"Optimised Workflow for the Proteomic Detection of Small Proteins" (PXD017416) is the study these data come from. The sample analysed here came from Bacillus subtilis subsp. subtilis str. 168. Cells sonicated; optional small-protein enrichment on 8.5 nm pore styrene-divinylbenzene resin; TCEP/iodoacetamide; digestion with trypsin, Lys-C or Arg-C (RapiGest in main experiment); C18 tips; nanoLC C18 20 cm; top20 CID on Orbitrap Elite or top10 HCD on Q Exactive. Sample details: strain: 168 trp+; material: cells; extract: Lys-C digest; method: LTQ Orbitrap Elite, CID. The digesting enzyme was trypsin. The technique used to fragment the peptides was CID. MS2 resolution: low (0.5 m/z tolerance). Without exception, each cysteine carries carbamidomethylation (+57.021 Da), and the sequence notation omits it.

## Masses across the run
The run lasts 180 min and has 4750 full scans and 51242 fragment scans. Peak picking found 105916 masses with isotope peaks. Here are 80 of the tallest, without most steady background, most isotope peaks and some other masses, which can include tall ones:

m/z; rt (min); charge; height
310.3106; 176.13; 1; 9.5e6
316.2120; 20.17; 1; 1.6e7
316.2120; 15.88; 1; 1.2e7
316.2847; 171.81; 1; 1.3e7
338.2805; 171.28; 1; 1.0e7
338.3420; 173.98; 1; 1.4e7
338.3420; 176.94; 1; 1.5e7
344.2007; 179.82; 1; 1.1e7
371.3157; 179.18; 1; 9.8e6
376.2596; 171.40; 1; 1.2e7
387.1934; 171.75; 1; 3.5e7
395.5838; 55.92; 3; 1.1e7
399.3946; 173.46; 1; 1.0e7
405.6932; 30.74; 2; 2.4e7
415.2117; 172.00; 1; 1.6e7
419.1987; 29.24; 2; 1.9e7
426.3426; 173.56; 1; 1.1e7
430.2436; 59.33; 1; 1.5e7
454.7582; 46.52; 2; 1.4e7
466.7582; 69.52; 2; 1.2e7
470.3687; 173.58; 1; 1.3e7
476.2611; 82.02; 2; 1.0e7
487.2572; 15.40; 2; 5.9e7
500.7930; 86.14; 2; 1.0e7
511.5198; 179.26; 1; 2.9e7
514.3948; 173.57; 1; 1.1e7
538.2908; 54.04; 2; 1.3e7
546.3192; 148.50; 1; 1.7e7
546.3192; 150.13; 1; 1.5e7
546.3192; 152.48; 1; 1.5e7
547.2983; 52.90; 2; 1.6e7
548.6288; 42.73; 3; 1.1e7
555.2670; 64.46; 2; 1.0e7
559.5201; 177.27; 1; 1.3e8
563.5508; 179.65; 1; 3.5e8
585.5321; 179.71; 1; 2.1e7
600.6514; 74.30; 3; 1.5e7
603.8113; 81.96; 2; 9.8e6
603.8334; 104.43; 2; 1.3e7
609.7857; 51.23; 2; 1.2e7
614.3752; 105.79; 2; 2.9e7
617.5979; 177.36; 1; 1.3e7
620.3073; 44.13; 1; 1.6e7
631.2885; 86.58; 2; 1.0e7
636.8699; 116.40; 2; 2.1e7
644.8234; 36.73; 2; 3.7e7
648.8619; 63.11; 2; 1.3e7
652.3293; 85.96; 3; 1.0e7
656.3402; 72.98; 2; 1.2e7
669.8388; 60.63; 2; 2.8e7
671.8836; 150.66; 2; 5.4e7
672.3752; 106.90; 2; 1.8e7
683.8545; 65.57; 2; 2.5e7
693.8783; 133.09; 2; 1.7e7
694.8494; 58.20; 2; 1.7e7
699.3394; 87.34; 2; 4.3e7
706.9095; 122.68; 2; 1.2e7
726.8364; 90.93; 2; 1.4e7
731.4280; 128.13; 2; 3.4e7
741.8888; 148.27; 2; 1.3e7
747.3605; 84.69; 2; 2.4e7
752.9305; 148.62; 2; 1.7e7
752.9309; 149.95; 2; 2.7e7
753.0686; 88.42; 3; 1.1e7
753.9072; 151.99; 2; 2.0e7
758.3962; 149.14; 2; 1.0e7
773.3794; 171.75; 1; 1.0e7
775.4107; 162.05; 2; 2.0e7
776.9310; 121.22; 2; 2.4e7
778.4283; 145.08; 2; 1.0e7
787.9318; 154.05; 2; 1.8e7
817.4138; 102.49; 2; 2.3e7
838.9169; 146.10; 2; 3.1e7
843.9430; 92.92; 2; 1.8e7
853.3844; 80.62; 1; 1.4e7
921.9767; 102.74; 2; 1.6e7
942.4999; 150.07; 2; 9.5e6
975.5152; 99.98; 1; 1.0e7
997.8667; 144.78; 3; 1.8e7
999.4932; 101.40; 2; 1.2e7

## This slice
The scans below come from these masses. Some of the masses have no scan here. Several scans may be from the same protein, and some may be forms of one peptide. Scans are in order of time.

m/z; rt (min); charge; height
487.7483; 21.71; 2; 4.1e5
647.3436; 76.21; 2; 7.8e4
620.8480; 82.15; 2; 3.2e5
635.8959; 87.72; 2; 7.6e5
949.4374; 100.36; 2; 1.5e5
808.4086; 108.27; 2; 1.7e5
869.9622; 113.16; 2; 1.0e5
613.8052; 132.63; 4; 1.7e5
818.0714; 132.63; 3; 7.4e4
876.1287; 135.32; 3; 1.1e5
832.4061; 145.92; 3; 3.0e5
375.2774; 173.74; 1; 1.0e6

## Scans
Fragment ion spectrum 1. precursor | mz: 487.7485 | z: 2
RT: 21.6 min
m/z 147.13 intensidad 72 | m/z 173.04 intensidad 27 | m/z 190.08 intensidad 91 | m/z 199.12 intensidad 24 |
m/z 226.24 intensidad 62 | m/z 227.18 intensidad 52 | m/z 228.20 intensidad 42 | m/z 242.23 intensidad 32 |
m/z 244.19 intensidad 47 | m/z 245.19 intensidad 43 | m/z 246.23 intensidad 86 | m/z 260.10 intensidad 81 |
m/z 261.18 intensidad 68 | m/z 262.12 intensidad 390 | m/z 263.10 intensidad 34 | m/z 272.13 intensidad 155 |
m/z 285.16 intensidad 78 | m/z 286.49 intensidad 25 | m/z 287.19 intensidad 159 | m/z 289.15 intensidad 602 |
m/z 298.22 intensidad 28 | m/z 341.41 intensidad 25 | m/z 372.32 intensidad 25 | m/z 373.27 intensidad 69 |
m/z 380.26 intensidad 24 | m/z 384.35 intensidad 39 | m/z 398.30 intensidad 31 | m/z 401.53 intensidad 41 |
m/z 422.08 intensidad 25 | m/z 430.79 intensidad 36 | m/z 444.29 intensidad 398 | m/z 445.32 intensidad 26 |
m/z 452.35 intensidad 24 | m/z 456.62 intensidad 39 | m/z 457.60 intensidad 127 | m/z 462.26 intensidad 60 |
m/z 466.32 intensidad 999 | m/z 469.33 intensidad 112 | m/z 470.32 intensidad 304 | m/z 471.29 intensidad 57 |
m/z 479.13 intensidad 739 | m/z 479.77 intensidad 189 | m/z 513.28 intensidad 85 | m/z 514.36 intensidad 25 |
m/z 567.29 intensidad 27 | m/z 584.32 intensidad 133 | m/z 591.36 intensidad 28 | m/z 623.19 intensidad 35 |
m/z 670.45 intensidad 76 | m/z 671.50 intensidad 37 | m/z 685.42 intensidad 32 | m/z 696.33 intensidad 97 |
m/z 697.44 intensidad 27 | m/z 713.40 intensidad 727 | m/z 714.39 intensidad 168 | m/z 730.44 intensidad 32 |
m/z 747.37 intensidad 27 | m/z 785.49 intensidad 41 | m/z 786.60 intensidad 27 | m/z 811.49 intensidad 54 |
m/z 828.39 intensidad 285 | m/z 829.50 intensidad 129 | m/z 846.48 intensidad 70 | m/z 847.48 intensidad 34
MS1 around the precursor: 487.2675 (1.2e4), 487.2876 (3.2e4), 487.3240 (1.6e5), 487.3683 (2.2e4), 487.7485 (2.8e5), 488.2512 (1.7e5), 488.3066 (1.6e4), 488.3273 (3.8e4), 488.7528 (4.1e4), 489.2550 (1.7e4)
Best candidate: [Carbamyl]-AIREAEDK [probable, 85%]
Peak labels:
479.13: precursor-H2O(2+)
713.40: b6
262.12: y2
828.39: b7
714.39: b6 M+1
287.19: y5-H2O(2+)
584.32: b5
829.50: b7 M+1
696.33: b6-NH3
513.28: b4
147.13: y1
373.27: y3-H2O
462.26: y4
244.19: y2-H2O
384.35: b3
730.44: y6-NH3
685.42: a6
591.36: y5
747.37: y6
567.29: b5-NH3
697.44: b6-NH3 M+1
514.36: b4 M+1

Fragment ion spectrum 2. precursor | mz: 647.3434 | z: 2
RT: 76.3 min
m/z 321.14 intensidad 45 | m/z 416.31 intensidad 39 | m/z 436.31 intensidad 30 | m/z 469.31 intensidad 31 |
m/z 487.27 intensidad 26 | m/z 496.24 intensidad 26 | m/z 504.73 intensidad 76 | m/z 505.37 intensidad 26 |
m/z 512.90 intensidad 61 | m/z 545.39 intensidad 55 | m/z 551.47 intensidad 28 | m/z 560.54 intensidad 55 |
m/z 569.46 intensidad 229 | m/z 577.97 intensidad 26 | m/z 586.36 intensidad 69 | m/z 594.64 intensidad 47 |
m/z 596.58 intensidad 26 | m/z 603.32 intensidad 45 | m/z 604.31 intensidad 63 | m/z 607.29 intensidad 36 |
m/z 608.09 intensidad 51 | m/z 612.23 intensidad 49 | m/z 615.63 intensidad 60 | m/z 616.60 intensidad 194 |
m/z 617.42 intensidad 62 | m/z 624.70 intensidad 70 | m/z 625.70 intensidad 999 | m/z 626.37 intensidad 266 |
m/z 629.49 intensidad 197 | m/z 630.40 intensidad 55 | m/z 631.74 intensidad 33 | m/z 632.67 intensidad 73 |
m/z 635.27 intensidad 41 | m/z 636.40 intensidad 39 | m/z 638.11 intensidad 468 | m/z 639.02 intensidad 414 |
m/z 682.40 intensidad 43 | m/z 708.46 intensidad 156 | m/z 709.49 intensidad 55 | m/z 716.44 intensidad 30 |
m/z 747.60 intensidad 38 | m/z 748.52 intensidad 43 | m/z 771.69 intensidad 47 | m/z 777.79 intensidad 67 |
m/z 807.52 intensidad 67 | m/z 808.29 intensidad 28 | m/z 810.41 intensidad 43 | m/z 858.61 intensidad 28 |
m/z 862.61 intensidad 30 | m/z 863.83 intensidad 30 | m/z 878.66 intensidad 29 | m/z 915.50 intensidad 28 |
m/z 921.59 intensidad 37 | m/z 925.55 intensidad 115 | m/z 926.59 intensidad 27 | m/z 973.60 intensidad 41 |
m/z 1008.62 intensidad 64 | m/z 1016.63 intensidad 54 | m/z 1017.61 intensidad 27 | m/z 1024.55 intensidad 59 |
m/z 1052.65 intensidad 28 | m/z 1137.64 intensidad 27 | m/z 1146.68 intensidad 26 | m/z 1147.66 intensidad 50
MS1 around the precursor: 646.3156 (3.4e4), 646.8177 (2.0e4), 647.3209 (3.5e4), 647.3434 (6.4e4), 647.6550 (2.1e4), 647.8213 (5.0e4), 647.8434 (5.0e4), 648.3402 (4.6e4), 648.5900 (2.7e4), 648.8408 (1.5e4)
Best candidate: [Carbamyl]-IESNVYERLK [probable, 90%]
Peak labels:
638.11: precursor-H2O(2+)
569.46: y9(2+)
708.46: y5
586.36: b5
807.52: y6
1008.62: y8
545.39: y4
709.49: y5 M+1
1147.66: b9
416.31: y3
921.59: y7
469.31: b4-H2O
1137.64: y9
487.27: b4

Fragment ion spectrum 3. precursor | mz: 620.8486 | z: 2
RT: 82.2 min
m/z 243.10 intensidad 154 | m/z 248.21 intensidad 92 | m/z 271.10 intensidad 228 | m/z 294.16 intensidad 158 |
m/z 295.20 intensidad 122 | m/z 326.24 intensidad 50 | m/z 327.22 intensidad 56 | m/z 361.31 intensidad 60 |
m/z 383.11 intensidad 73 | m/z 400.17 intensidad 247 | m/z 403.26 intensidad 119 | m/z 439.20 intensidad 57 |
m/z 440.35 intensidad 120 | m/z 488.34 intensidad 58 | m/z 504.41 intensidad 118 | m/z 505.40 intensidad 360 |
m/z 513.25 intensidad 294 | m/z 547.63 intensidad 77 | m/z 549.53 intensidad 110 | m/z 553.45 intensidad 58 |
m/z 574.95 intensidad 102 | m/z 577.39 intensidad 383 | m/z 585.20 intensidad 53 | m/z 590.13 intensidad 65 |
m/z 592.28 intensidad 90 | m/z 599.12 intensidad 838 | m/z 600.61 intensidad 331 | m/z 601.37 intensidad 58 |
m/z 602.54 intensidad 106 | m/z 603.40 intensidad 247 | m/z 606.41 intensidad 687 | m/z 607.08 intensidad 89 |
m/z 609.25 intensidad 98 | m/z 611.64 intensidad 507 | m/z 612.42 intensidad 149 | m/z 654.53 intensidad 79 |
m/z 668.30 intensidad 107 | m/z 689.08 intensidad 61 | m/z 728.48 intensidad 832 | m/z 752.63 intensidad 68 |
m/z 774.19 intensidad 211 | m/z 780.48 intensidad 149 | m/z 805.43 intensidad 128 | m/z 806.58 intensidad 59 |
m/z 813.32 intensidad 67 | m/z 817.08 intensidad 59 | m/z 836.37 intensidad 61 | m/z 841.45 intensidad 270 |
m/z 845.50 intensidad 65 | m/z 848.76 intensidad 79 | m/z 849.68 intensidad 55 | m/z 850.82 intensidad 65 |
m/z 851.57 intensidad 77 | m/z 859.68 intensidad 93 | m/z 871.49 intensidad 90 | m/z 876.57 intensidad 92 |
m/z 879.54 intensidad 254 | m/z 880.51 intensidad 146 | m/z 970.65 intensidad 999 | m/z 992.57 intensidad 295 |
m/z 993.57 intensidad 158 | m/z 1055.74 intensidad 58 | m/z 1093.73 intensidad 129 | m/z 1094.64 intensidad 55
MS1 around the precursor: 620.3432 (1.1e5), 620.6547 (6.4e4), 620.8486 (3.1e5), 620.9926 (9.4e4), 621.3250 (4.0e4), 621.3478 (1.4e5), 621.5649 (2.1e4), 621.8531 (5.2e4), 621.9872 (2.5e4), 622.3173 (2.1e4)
Best candidate: none found

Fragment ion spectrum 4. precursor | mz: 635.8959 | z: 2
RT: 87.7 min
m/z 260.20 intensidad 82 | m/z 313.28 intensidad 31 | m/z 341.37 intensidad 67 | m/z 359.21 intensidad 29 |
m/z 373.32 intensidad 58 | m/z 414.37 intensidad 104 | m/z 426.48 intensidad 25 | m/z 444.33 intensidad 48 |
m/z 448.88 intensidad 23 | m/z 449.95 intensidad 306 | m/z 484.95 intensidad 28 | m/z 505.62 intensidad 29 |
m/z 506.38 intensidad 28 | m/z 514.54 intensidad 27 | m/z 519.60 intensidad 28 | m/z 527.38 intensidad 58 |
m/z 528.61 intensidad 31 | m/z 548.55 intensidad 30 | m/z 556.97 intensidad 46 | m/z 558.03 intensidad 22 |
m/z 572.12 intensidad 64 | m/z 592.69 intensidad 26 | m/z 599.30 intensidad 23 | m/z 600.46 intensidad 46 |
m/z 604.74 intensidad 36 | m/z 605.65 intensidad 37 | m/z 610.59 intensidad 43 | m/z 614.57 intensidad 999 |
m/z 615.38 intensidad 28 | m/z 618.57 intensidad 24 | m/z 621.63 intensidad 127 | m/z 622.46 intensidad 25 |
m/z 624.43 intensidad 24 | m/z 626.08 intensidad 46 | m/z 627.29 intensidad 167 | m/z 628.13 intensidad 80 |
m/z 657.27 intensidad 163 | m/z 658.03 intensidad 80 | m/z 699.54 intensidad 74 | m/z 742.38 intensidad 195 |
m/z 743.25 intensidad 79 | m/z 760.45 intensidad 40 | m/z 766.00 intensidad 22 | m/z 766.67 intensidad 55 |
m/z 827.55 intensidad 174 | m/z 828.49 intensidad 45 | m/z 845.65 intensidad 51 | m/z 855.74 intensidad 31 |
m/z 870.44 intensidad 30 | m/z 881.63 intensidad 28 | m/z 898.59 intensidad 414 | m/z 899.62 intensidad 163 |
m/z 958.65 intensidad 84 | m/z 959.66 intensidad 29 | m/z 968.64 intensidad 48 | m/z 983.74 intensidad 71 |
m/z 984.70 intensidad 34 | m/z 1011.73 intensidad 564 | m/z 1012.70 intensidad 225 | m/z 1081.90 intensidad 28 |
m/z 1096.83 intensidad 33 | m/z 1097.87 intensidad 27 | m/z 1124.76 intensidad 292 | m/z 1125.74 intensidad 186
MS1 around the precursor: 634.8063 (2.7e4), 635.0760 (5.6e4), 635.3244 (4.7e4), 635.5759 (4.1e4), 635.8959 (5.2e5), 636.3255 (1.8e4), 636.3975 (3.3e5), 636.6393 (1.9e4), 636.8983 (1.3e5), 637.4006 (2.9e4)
Best candidate: MKLALNQVIIK [uncertain, 55%]
Peak labels:
1011.73: y9
898.59: y8
449.95: y8(2+) or b8(2+)
1124.76: b10
1012.70: y9 M+1
1125.74: b10 M+1
827.55: y7
627.29: precursor-H2O(2+)
899.62: y8 M+1
414.37: y7(2+)
260.20: b2 or y2
444.33: b4
600.46: y5
828.49: y7 M+1

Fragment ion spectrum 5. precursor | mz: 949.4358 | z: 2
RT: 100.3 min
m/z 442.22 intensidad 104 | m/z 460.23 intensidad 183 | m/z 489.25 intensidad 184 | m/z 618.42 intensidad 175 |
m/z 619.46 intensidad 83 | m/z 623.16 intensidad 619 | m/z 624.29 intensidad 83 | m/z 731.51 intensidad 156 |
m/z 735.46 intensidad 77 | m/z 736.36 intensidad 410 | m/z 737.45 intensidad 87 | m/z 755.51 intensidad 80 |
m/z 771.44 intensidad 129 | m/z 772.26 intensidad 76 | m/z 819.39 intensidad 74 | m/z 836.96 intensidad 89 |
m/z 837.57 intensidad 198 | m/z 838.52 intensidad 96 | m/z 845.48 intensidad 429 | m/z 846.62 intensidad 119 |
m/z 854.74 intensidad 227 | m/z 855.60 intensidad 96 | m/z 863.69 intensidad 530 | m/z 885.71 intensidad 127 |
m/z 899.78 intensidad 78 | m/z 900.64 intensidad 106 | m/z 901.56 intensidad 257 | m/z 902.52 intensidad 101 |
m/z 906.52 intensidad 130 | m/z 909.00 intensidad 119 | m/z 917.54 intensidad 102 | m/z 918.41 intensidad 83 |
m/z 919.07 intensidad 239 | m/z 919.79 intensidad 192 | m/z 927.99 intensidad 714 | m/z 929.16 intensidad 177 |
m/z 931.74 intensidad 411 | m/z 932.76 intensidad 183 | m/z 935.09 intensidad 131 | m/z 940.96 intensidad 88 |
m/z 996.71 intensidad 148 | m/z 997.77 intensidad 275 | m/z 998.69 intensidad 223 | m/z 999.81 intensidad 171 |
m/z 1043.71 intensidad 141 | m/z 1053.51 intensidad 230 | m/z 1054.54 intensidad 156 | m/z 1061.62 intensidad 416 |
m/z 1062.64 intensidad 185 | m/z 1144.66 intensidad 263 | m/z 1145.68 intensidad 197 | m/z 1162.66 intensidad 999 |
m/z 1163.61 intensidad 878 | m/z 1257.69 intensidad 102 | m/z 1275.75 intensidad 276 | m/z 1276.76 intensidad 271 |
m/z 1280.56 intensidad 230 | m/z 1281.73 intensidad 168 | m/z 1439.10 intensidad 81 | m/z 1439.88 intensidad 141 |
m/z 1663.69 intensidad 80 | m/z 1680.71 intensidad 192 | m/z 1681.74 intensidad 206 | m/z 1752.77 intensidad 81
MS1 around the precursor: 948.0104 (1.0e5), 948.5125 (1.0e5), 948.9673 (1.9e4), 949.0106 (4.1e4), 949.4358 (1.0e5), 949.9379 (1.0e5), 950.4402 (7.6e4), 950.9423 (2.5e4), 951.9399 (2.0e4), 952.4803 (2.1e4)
Best candidate: [Carbamyl]-ETADYITDTNIEDGVAK [probable, 90%]
Peak labels:
1162.66: y11
1163.61: y11 M+1
623.16: b5
863.69: y16(2+)
845.48: y8
1061.62: y10
736.36: b6
1275.75: y12
1276.76: y12 M+1
1144.66: y11-H2O
1280.56: b11
1053.51: b9
1681.74: b15 M+1
837.57: b7
1145.68: y11-H2O M+1
1680.71: b15
1062.64: y10 M+1
489.25: y5
460.23: b4
618.42: y6
1281.73: b11 M+1
731.51: y7
1054.54: b9 M+1
846.62: y8 M+1
442.22: b4-H2O
1257.69: y12-H2O
838.52: b7 M+1
737.45: b6 M+1
619.46: y6 M+1
624.29: b5 M+1
1663.69: b15-NH3
819.39: b7-H2O

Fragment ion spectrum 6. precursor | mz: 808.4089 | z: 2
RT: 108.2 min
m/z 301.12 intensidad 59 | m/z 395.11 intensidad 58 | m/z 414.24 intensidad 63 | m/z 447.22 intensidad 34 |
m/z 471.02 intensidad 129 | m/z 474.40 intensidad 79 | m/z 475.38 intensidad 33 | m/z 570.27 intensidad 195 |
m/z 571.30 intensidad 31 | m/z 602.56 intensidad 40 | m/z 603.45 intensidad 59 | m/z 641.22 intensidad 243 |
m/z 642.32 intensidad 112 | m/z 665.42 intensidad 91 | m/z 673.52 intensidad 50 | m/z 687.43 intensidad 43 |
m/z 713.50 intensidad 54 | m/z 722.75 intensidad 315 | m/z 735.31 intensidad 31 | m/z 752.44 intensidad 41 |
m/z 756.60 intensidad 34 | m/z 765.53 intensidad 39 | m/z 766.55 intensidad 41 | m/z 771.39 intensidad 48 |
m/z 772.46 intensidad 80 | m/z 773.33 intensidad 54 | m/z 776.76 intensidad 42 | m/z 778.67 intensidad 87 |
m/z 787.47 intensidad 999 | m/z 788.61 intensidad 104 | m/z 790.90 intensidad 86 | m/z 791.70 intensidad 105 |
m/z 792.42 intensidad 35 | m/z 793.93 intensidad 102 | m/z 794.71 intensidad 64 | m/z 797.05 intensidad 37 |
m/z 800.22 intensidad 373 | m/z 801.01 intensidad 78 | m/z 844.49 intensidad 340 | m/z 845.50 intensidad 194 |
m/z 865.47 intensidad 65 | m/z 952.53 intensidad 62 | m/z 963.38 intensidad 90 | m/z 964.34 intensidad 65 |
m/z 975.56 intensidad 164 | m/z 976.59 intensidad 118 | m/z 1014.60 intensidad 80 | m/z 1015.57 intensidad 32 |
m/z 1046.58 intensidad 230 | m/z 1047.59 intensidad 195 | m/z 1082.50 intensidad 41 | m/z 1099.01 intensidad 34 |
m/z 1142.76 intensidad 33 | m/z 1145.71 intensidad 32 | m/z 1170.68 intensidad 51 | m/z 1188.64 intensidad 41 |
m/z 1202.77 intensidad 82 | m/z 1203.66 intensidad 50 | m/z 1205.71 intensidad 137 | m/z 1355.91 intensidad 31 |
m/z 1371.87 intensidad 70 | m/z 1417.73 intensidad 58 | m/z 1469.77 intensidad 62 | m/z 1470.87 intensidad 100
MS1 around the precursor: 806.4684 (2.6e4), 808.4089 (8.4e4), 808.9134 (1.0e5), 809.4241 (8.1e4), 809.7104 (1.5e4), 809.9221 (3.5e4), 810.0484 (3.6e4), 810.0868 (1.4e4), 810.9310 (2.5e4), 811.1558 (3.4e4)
Best candidate: [Carbamyl]-EAGLGVAMGNAQDIVK [probable, 90%]
Peak labels:
787.47: y7
844.49: y8
722.75: y15(2+)
641.22: b7
1046.58: y10
570.27: b6
1047.59: y10 M+1
845.50: y8 M+1
975.56: y9
471.02: b5
976.59: y9 M+1
642.32: b7 M+1
788.61: y7 M+1
1202.77: y12
1014.60: b11
772.46: b8
474.40: y4
414.24: b4
1469.77: b15
301.12: b3
1203.66: y12 M+1
673.52: y6
602.56: y5
475.38: y4 M+1
1142.76: b12
1145.71: y11
1015.57: b11 M+1
571.30: b6 M+1

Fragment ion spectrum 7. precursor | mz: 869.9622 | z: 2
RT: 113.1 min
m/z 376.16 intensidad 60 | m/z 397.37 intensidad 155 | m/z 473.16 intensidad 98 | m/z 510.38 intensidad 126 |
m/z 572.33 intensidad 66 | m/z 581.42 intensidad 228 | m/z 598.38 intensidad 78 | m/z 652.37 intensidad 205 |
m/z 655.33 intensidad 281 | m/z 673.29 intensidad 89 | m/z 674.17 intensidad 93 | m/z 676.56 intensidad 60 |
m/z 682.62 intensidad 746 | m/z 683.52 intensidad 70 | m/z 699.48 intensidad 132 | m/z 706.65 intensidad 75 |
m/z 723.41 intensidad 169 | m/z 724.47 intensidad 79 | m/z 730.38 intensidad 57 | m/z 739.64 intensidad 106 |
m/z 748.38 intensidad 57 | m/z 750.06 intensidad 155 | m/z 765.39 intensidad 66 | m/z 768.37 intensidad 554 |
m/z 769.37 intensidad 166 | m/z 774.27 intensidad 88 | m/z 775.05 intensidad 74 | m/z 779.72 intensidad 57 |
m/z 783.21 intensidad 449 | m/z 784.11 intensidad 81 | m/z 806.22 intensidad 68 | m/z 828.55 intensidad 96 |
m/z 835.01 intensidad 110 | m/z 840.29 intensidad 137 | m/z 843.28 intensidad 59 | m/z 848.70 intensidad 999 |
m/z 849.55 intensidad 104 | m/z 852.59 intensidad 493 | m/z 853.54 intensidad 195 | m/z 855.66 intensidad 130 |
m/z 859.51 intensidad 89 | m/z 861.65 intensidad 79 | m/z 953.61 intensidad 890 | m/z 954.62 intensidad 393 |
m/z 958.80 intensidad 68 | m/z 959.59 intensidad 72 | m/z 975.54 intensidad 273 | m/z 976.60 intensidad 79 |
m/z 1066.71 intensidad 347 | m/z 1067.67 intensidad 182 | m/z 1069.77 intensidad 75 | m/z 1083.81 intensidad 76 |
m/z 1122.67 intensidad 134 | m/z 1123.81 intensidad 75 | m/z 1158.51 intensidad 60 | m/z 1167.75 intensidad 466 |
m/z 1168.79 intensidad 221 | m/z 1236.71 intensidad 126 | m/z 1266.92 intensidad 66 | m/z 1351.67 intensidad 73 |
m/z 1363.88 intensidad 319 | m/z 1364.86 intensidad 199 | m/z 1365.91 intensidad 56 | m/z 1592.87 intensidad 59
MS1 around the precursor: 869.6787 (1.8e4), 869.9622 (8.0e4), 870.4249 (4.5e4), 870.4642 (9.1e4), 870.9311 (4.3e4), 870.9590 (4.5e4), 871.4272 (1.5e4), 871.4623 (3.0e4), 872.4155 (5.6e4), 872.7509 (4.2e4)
Best candidate: [Carbamyl]-MSNPVTITEAAALHIK [probable, 85%]
Peak labels:
953.61: y9
682.62: y13(2+)
768.37: b7-H2O
852.59: y8
1167.75: y11
783.21: y15(2+)
954.62: y9 M+1
1066.71: y10
1363.88: y13
655.33: b6-H2O
581.42: y5
1168.79: y11 M+1
652.37: y6
1364.86: y13 M+1
853.54: y8 M+1
1067.67: y10 M+1
723.41: y7
397.37: y3
510.38: y4
739.64: y14(2+)
473.16: b4
673.29: b6
859.51: a8
724.47: y7 M+1
572.33: b5
1266.92: y12
376.16: b3
1158.51: b11
1592.87: b15

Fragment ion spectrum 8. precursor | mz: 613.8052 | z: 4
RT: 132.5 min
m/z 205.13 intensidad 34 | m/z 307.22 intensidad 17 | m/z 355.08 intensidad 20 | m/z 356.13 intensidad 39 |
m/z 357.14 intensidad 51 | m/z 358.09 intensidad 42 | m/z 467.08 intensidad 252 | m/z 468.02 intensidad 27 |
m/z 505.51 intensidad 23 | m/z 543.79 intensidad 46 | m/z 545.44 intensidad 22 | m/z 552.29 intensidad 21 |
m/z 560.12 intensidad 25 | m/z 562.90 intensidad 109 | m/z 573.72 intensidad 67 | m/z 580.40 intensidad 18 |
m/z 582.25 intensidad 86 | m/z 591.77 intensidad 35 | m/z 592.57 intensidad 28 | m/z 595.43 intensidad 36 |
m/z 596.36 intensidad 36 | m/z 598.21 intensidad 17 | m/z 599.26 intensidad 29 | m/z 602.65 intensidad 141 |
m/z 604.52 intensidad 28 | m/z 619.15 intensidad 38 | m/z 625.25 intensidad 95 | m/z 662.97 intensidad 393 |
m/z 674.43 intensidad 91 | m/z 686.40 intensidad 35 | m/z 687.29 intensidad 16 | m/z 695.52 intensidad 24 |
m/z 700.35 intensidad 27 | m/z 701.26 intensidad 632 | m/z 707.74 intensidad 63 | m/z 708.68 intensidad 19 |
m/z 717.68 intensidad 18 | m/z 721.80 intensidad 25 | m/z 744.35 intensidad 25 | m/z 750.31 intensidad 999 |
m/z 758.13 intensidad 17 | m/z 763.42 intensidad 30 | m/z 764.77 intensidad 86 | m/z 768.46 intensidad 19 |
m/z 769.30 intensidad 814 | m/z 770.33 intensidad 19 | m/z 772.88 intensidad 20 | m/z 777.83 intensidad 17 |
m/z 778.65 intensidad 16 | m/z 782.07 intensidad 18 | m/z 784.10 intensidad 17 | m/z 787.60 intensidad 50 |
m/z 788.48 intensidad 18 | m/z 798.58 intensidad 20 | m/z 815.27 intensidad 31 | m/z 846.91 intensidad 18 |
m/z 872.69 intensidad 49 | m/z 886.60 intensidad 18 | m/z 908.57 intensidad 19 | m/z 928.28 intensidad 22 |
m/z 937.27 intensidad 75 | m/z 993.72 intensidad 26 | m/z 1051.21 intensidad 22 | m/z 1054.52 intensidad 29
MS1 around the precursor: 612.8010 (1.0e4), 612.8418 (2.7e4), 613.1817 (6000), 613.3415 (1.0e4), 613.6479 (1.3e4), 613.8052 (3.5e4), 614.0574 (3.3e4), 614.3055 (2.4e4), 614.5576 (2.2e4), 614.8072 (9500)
Best candidate: FGFDIEDDDIRNEVLEELRK [secure, 99%]
Peak labels:
750.31: y18(3+)
769.30: y19(3+)
701.26: y17(3+)
467.08: b4 or y11(3+)
625.25: y15(3+)
674.43: y5
582.25: y14(3+)
937.27: y15(2+)
787.60: y6
872.69: y14(2+)
205.13: b2
815.27: y13(2+)
1054.52: b9
993.72: y16(2+)
545.44: y4
1051.21: y17(2+)
788.48: y6 M+1

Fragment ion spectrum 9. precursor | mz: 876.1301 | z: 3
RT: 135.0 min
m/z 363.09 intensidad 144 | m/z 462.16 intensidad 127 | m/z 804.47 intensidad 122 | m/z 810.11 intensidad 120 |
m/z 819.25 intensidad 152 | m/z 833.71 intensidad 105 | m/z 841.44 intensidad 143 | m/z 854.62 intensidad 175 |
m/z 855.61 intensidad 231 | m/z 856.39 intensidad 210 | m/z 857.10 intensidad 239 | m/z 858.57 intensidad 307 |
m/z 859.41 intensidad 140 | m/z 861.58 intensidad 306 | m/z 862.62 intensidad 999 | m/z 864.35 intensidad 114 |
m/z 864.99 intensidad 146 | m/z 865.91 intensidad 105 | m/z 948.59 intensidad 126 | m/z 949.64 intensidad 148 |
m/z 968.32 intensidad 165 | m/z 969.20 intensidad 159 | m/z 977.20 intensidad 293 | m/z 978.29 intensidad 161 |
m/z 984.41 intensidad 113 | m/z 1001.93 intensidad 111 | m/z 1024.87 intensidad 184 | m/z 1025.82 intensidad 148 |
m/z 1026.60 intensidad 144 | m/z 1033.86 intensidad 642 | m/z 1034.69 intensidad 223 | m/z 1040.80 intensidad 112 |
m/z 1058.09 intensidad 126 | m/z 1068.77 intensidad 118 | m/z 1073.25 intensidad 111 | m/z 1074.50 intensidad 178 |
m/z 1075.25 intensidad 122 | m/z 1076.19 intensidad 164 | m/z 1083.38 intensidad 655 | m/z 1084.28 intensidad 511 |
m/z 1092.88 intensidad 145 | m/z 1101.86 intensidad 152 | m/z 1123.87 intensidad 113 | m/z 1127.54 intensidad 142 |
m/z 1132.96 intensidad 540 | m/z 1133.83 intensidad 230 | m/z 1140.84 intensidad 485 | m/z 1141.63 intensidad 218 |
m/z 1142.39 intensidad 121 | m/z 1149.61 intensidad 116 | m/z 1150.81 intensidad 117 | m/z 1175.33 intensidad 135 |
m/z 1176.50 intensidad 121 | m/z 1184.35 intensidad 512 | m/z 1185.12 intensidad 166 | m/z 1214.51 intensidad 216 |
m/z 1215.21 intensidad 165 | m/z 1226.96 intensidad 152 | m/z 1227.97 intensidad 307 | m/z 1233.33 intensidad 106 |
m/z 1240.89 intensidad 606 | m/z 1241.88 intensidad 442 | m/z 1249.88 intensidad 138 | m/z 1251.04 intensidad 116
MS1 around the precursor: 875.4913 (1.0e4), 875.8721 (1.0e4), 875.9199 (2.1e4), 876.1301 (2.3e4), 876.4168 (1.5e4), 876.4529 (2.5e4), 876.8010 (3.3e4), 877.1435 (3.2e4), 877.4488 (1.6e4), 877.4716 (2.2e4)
Best candidate: [Carbamyl]-GVYVVISTGRTLMTCRELAESLK [favoured, 80%]
Peak labels:
862.62: b8
1083.38: y19(2+)
1033.86: y18(2+)
1240.89: b22(2+)
1132.96: y20(2+)
1184.35: b21(2+)
1140.84: b20(2+)
977.20: y17(2+)
1214.51: y21(2+)
854.62: y14(2+)
1076.19: b19(2+)
363.09: b3
841.44: b15(2+)
462.16: b4
1040.80: b18(2+)

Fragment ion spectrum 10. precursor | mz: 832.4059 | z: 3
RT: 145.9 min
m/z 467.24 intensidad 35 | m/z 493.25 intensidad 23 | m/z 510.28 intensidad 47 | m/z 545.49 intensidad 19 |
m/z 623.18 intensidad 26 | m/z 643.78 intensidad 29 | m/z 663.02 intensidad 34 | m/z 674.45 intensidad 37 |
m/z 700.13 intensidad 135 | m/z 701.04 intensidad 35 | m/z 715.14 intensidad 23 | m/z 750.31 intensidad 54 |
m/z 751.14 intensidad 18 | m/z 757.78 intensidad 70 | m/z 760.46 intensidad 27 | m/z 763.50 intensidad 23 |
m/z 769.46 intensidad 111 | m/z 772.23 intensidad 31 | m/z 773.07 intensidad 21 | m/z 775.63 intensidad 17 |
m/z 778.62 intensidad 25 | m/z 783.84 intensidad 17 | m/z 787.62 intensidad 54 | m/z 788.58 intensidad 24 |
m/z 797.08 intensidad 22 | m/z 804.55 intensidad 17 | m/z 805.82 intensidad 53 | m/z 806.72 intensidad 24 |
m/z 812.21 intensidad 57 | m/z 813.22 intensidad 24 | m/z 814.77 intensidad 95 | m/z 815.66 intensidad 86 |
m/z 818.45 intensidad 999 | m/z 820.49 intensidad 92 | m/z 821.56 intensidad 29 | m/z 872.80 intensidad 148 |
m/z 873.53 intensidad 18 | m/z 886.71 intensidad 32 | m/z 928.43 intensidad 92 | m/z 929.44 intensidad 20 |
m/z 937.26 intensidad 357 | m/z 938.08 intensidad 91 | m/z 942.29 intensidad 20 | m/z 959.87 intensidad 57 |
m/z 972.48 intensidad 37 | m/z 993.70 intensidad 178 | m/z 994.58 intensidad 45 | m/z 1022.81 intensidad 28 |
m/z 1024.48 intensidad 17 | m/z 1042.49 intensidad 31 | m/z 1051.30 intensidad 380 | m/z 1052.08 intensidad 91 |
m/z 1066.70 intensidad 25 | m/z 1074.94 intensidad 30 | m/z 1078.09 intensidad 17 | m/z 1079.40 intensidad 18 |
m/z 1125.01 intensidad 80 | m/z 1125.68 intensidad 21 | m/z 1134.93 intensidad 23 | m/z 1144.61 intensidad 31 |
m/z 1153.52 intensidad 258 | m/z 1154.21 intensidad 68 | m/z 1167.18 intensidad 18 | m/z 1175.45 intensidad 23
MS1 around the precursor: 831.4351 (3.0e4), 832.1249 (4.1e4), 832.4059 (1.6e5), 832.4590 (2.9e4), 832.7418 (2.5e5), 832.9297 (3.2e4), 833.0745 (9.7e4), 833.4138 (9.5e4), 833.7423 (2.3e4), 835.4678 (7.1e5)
Relative to scan 8, the neutral mass is about 43.00 Da heavier. Shared peaks include scan 8's y5, y6, y13(2+), y14(2+), y15(2+), y16(2+) and y17(2+).
Best candidate: [Carbamyl]-FGFDIEDDDIRNEVLEELRK [probable, 85%]
Peak labels:
1051.30: y17(2+)
937.26: y15(2+)
1153.52: y19(2+)
993.70: y16(2+)
872.80: y14(2+)
700.13: y11(2+)
769.46: y6-H2O or y19(3+)
814.77: y13(2+)
928.43: y15-NH3(2+) or y15-H2O(2+)
1125.01: y18(2+)
787.62: y6
510.28: b4
674.45: y5
623.18: b5
788.58: y6 M+1

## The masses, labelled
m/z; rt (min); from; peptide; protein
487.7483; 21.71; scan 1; [Carbamyl]-AIREAEDK; ycsE
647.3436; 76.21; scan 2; [Carbamyl]-IESNVYERLK; nrgB
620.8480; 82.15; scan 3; unlabelled; -
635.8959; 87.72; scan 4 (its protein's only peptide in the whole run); MKLALNQVIIK (uncertain); Uncharacterized protein (A0AAX3RWQ3), if the peptide is right (rests on one peptide)
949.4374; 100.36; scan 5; [Carbamyl]-ETADYITDTNIEDGVAK; ycsE
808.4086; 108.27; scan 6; [Carbamyl]-EAGLGVAMGNAQDIVK; ycsE
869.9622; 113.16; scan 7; [Carbamyl]-MSNPVTITEAAALHIK; sufA
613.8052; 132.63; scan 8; FGFDIEDDDIRNEVLEELRK; ycsE
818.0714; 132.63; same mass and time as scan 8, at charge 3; FGFDIEDDDIRNEVLEELRK; ycsE
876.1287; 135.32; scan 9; [Carbamyl]-GVYVVISTGRTLMTCRELAESLK (uncertain); ycsE, if the peptide is right
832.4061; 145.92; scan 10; [Carbamyl]-FGFDIEDDDIRNEVLEELRK; ycsE
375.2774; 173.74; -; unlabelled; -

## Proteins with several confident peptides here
- Scans 1, 5, 6, 8 and 10: 4 peptides of 5-amino-6-(5-phospho-D-ribitylamino)uracil phosphatase YcsE (ycsE, P42962). These scans cover residues 35-42, 135-154 and 210-242 of its 249 residues. Scan 9 may belong here too.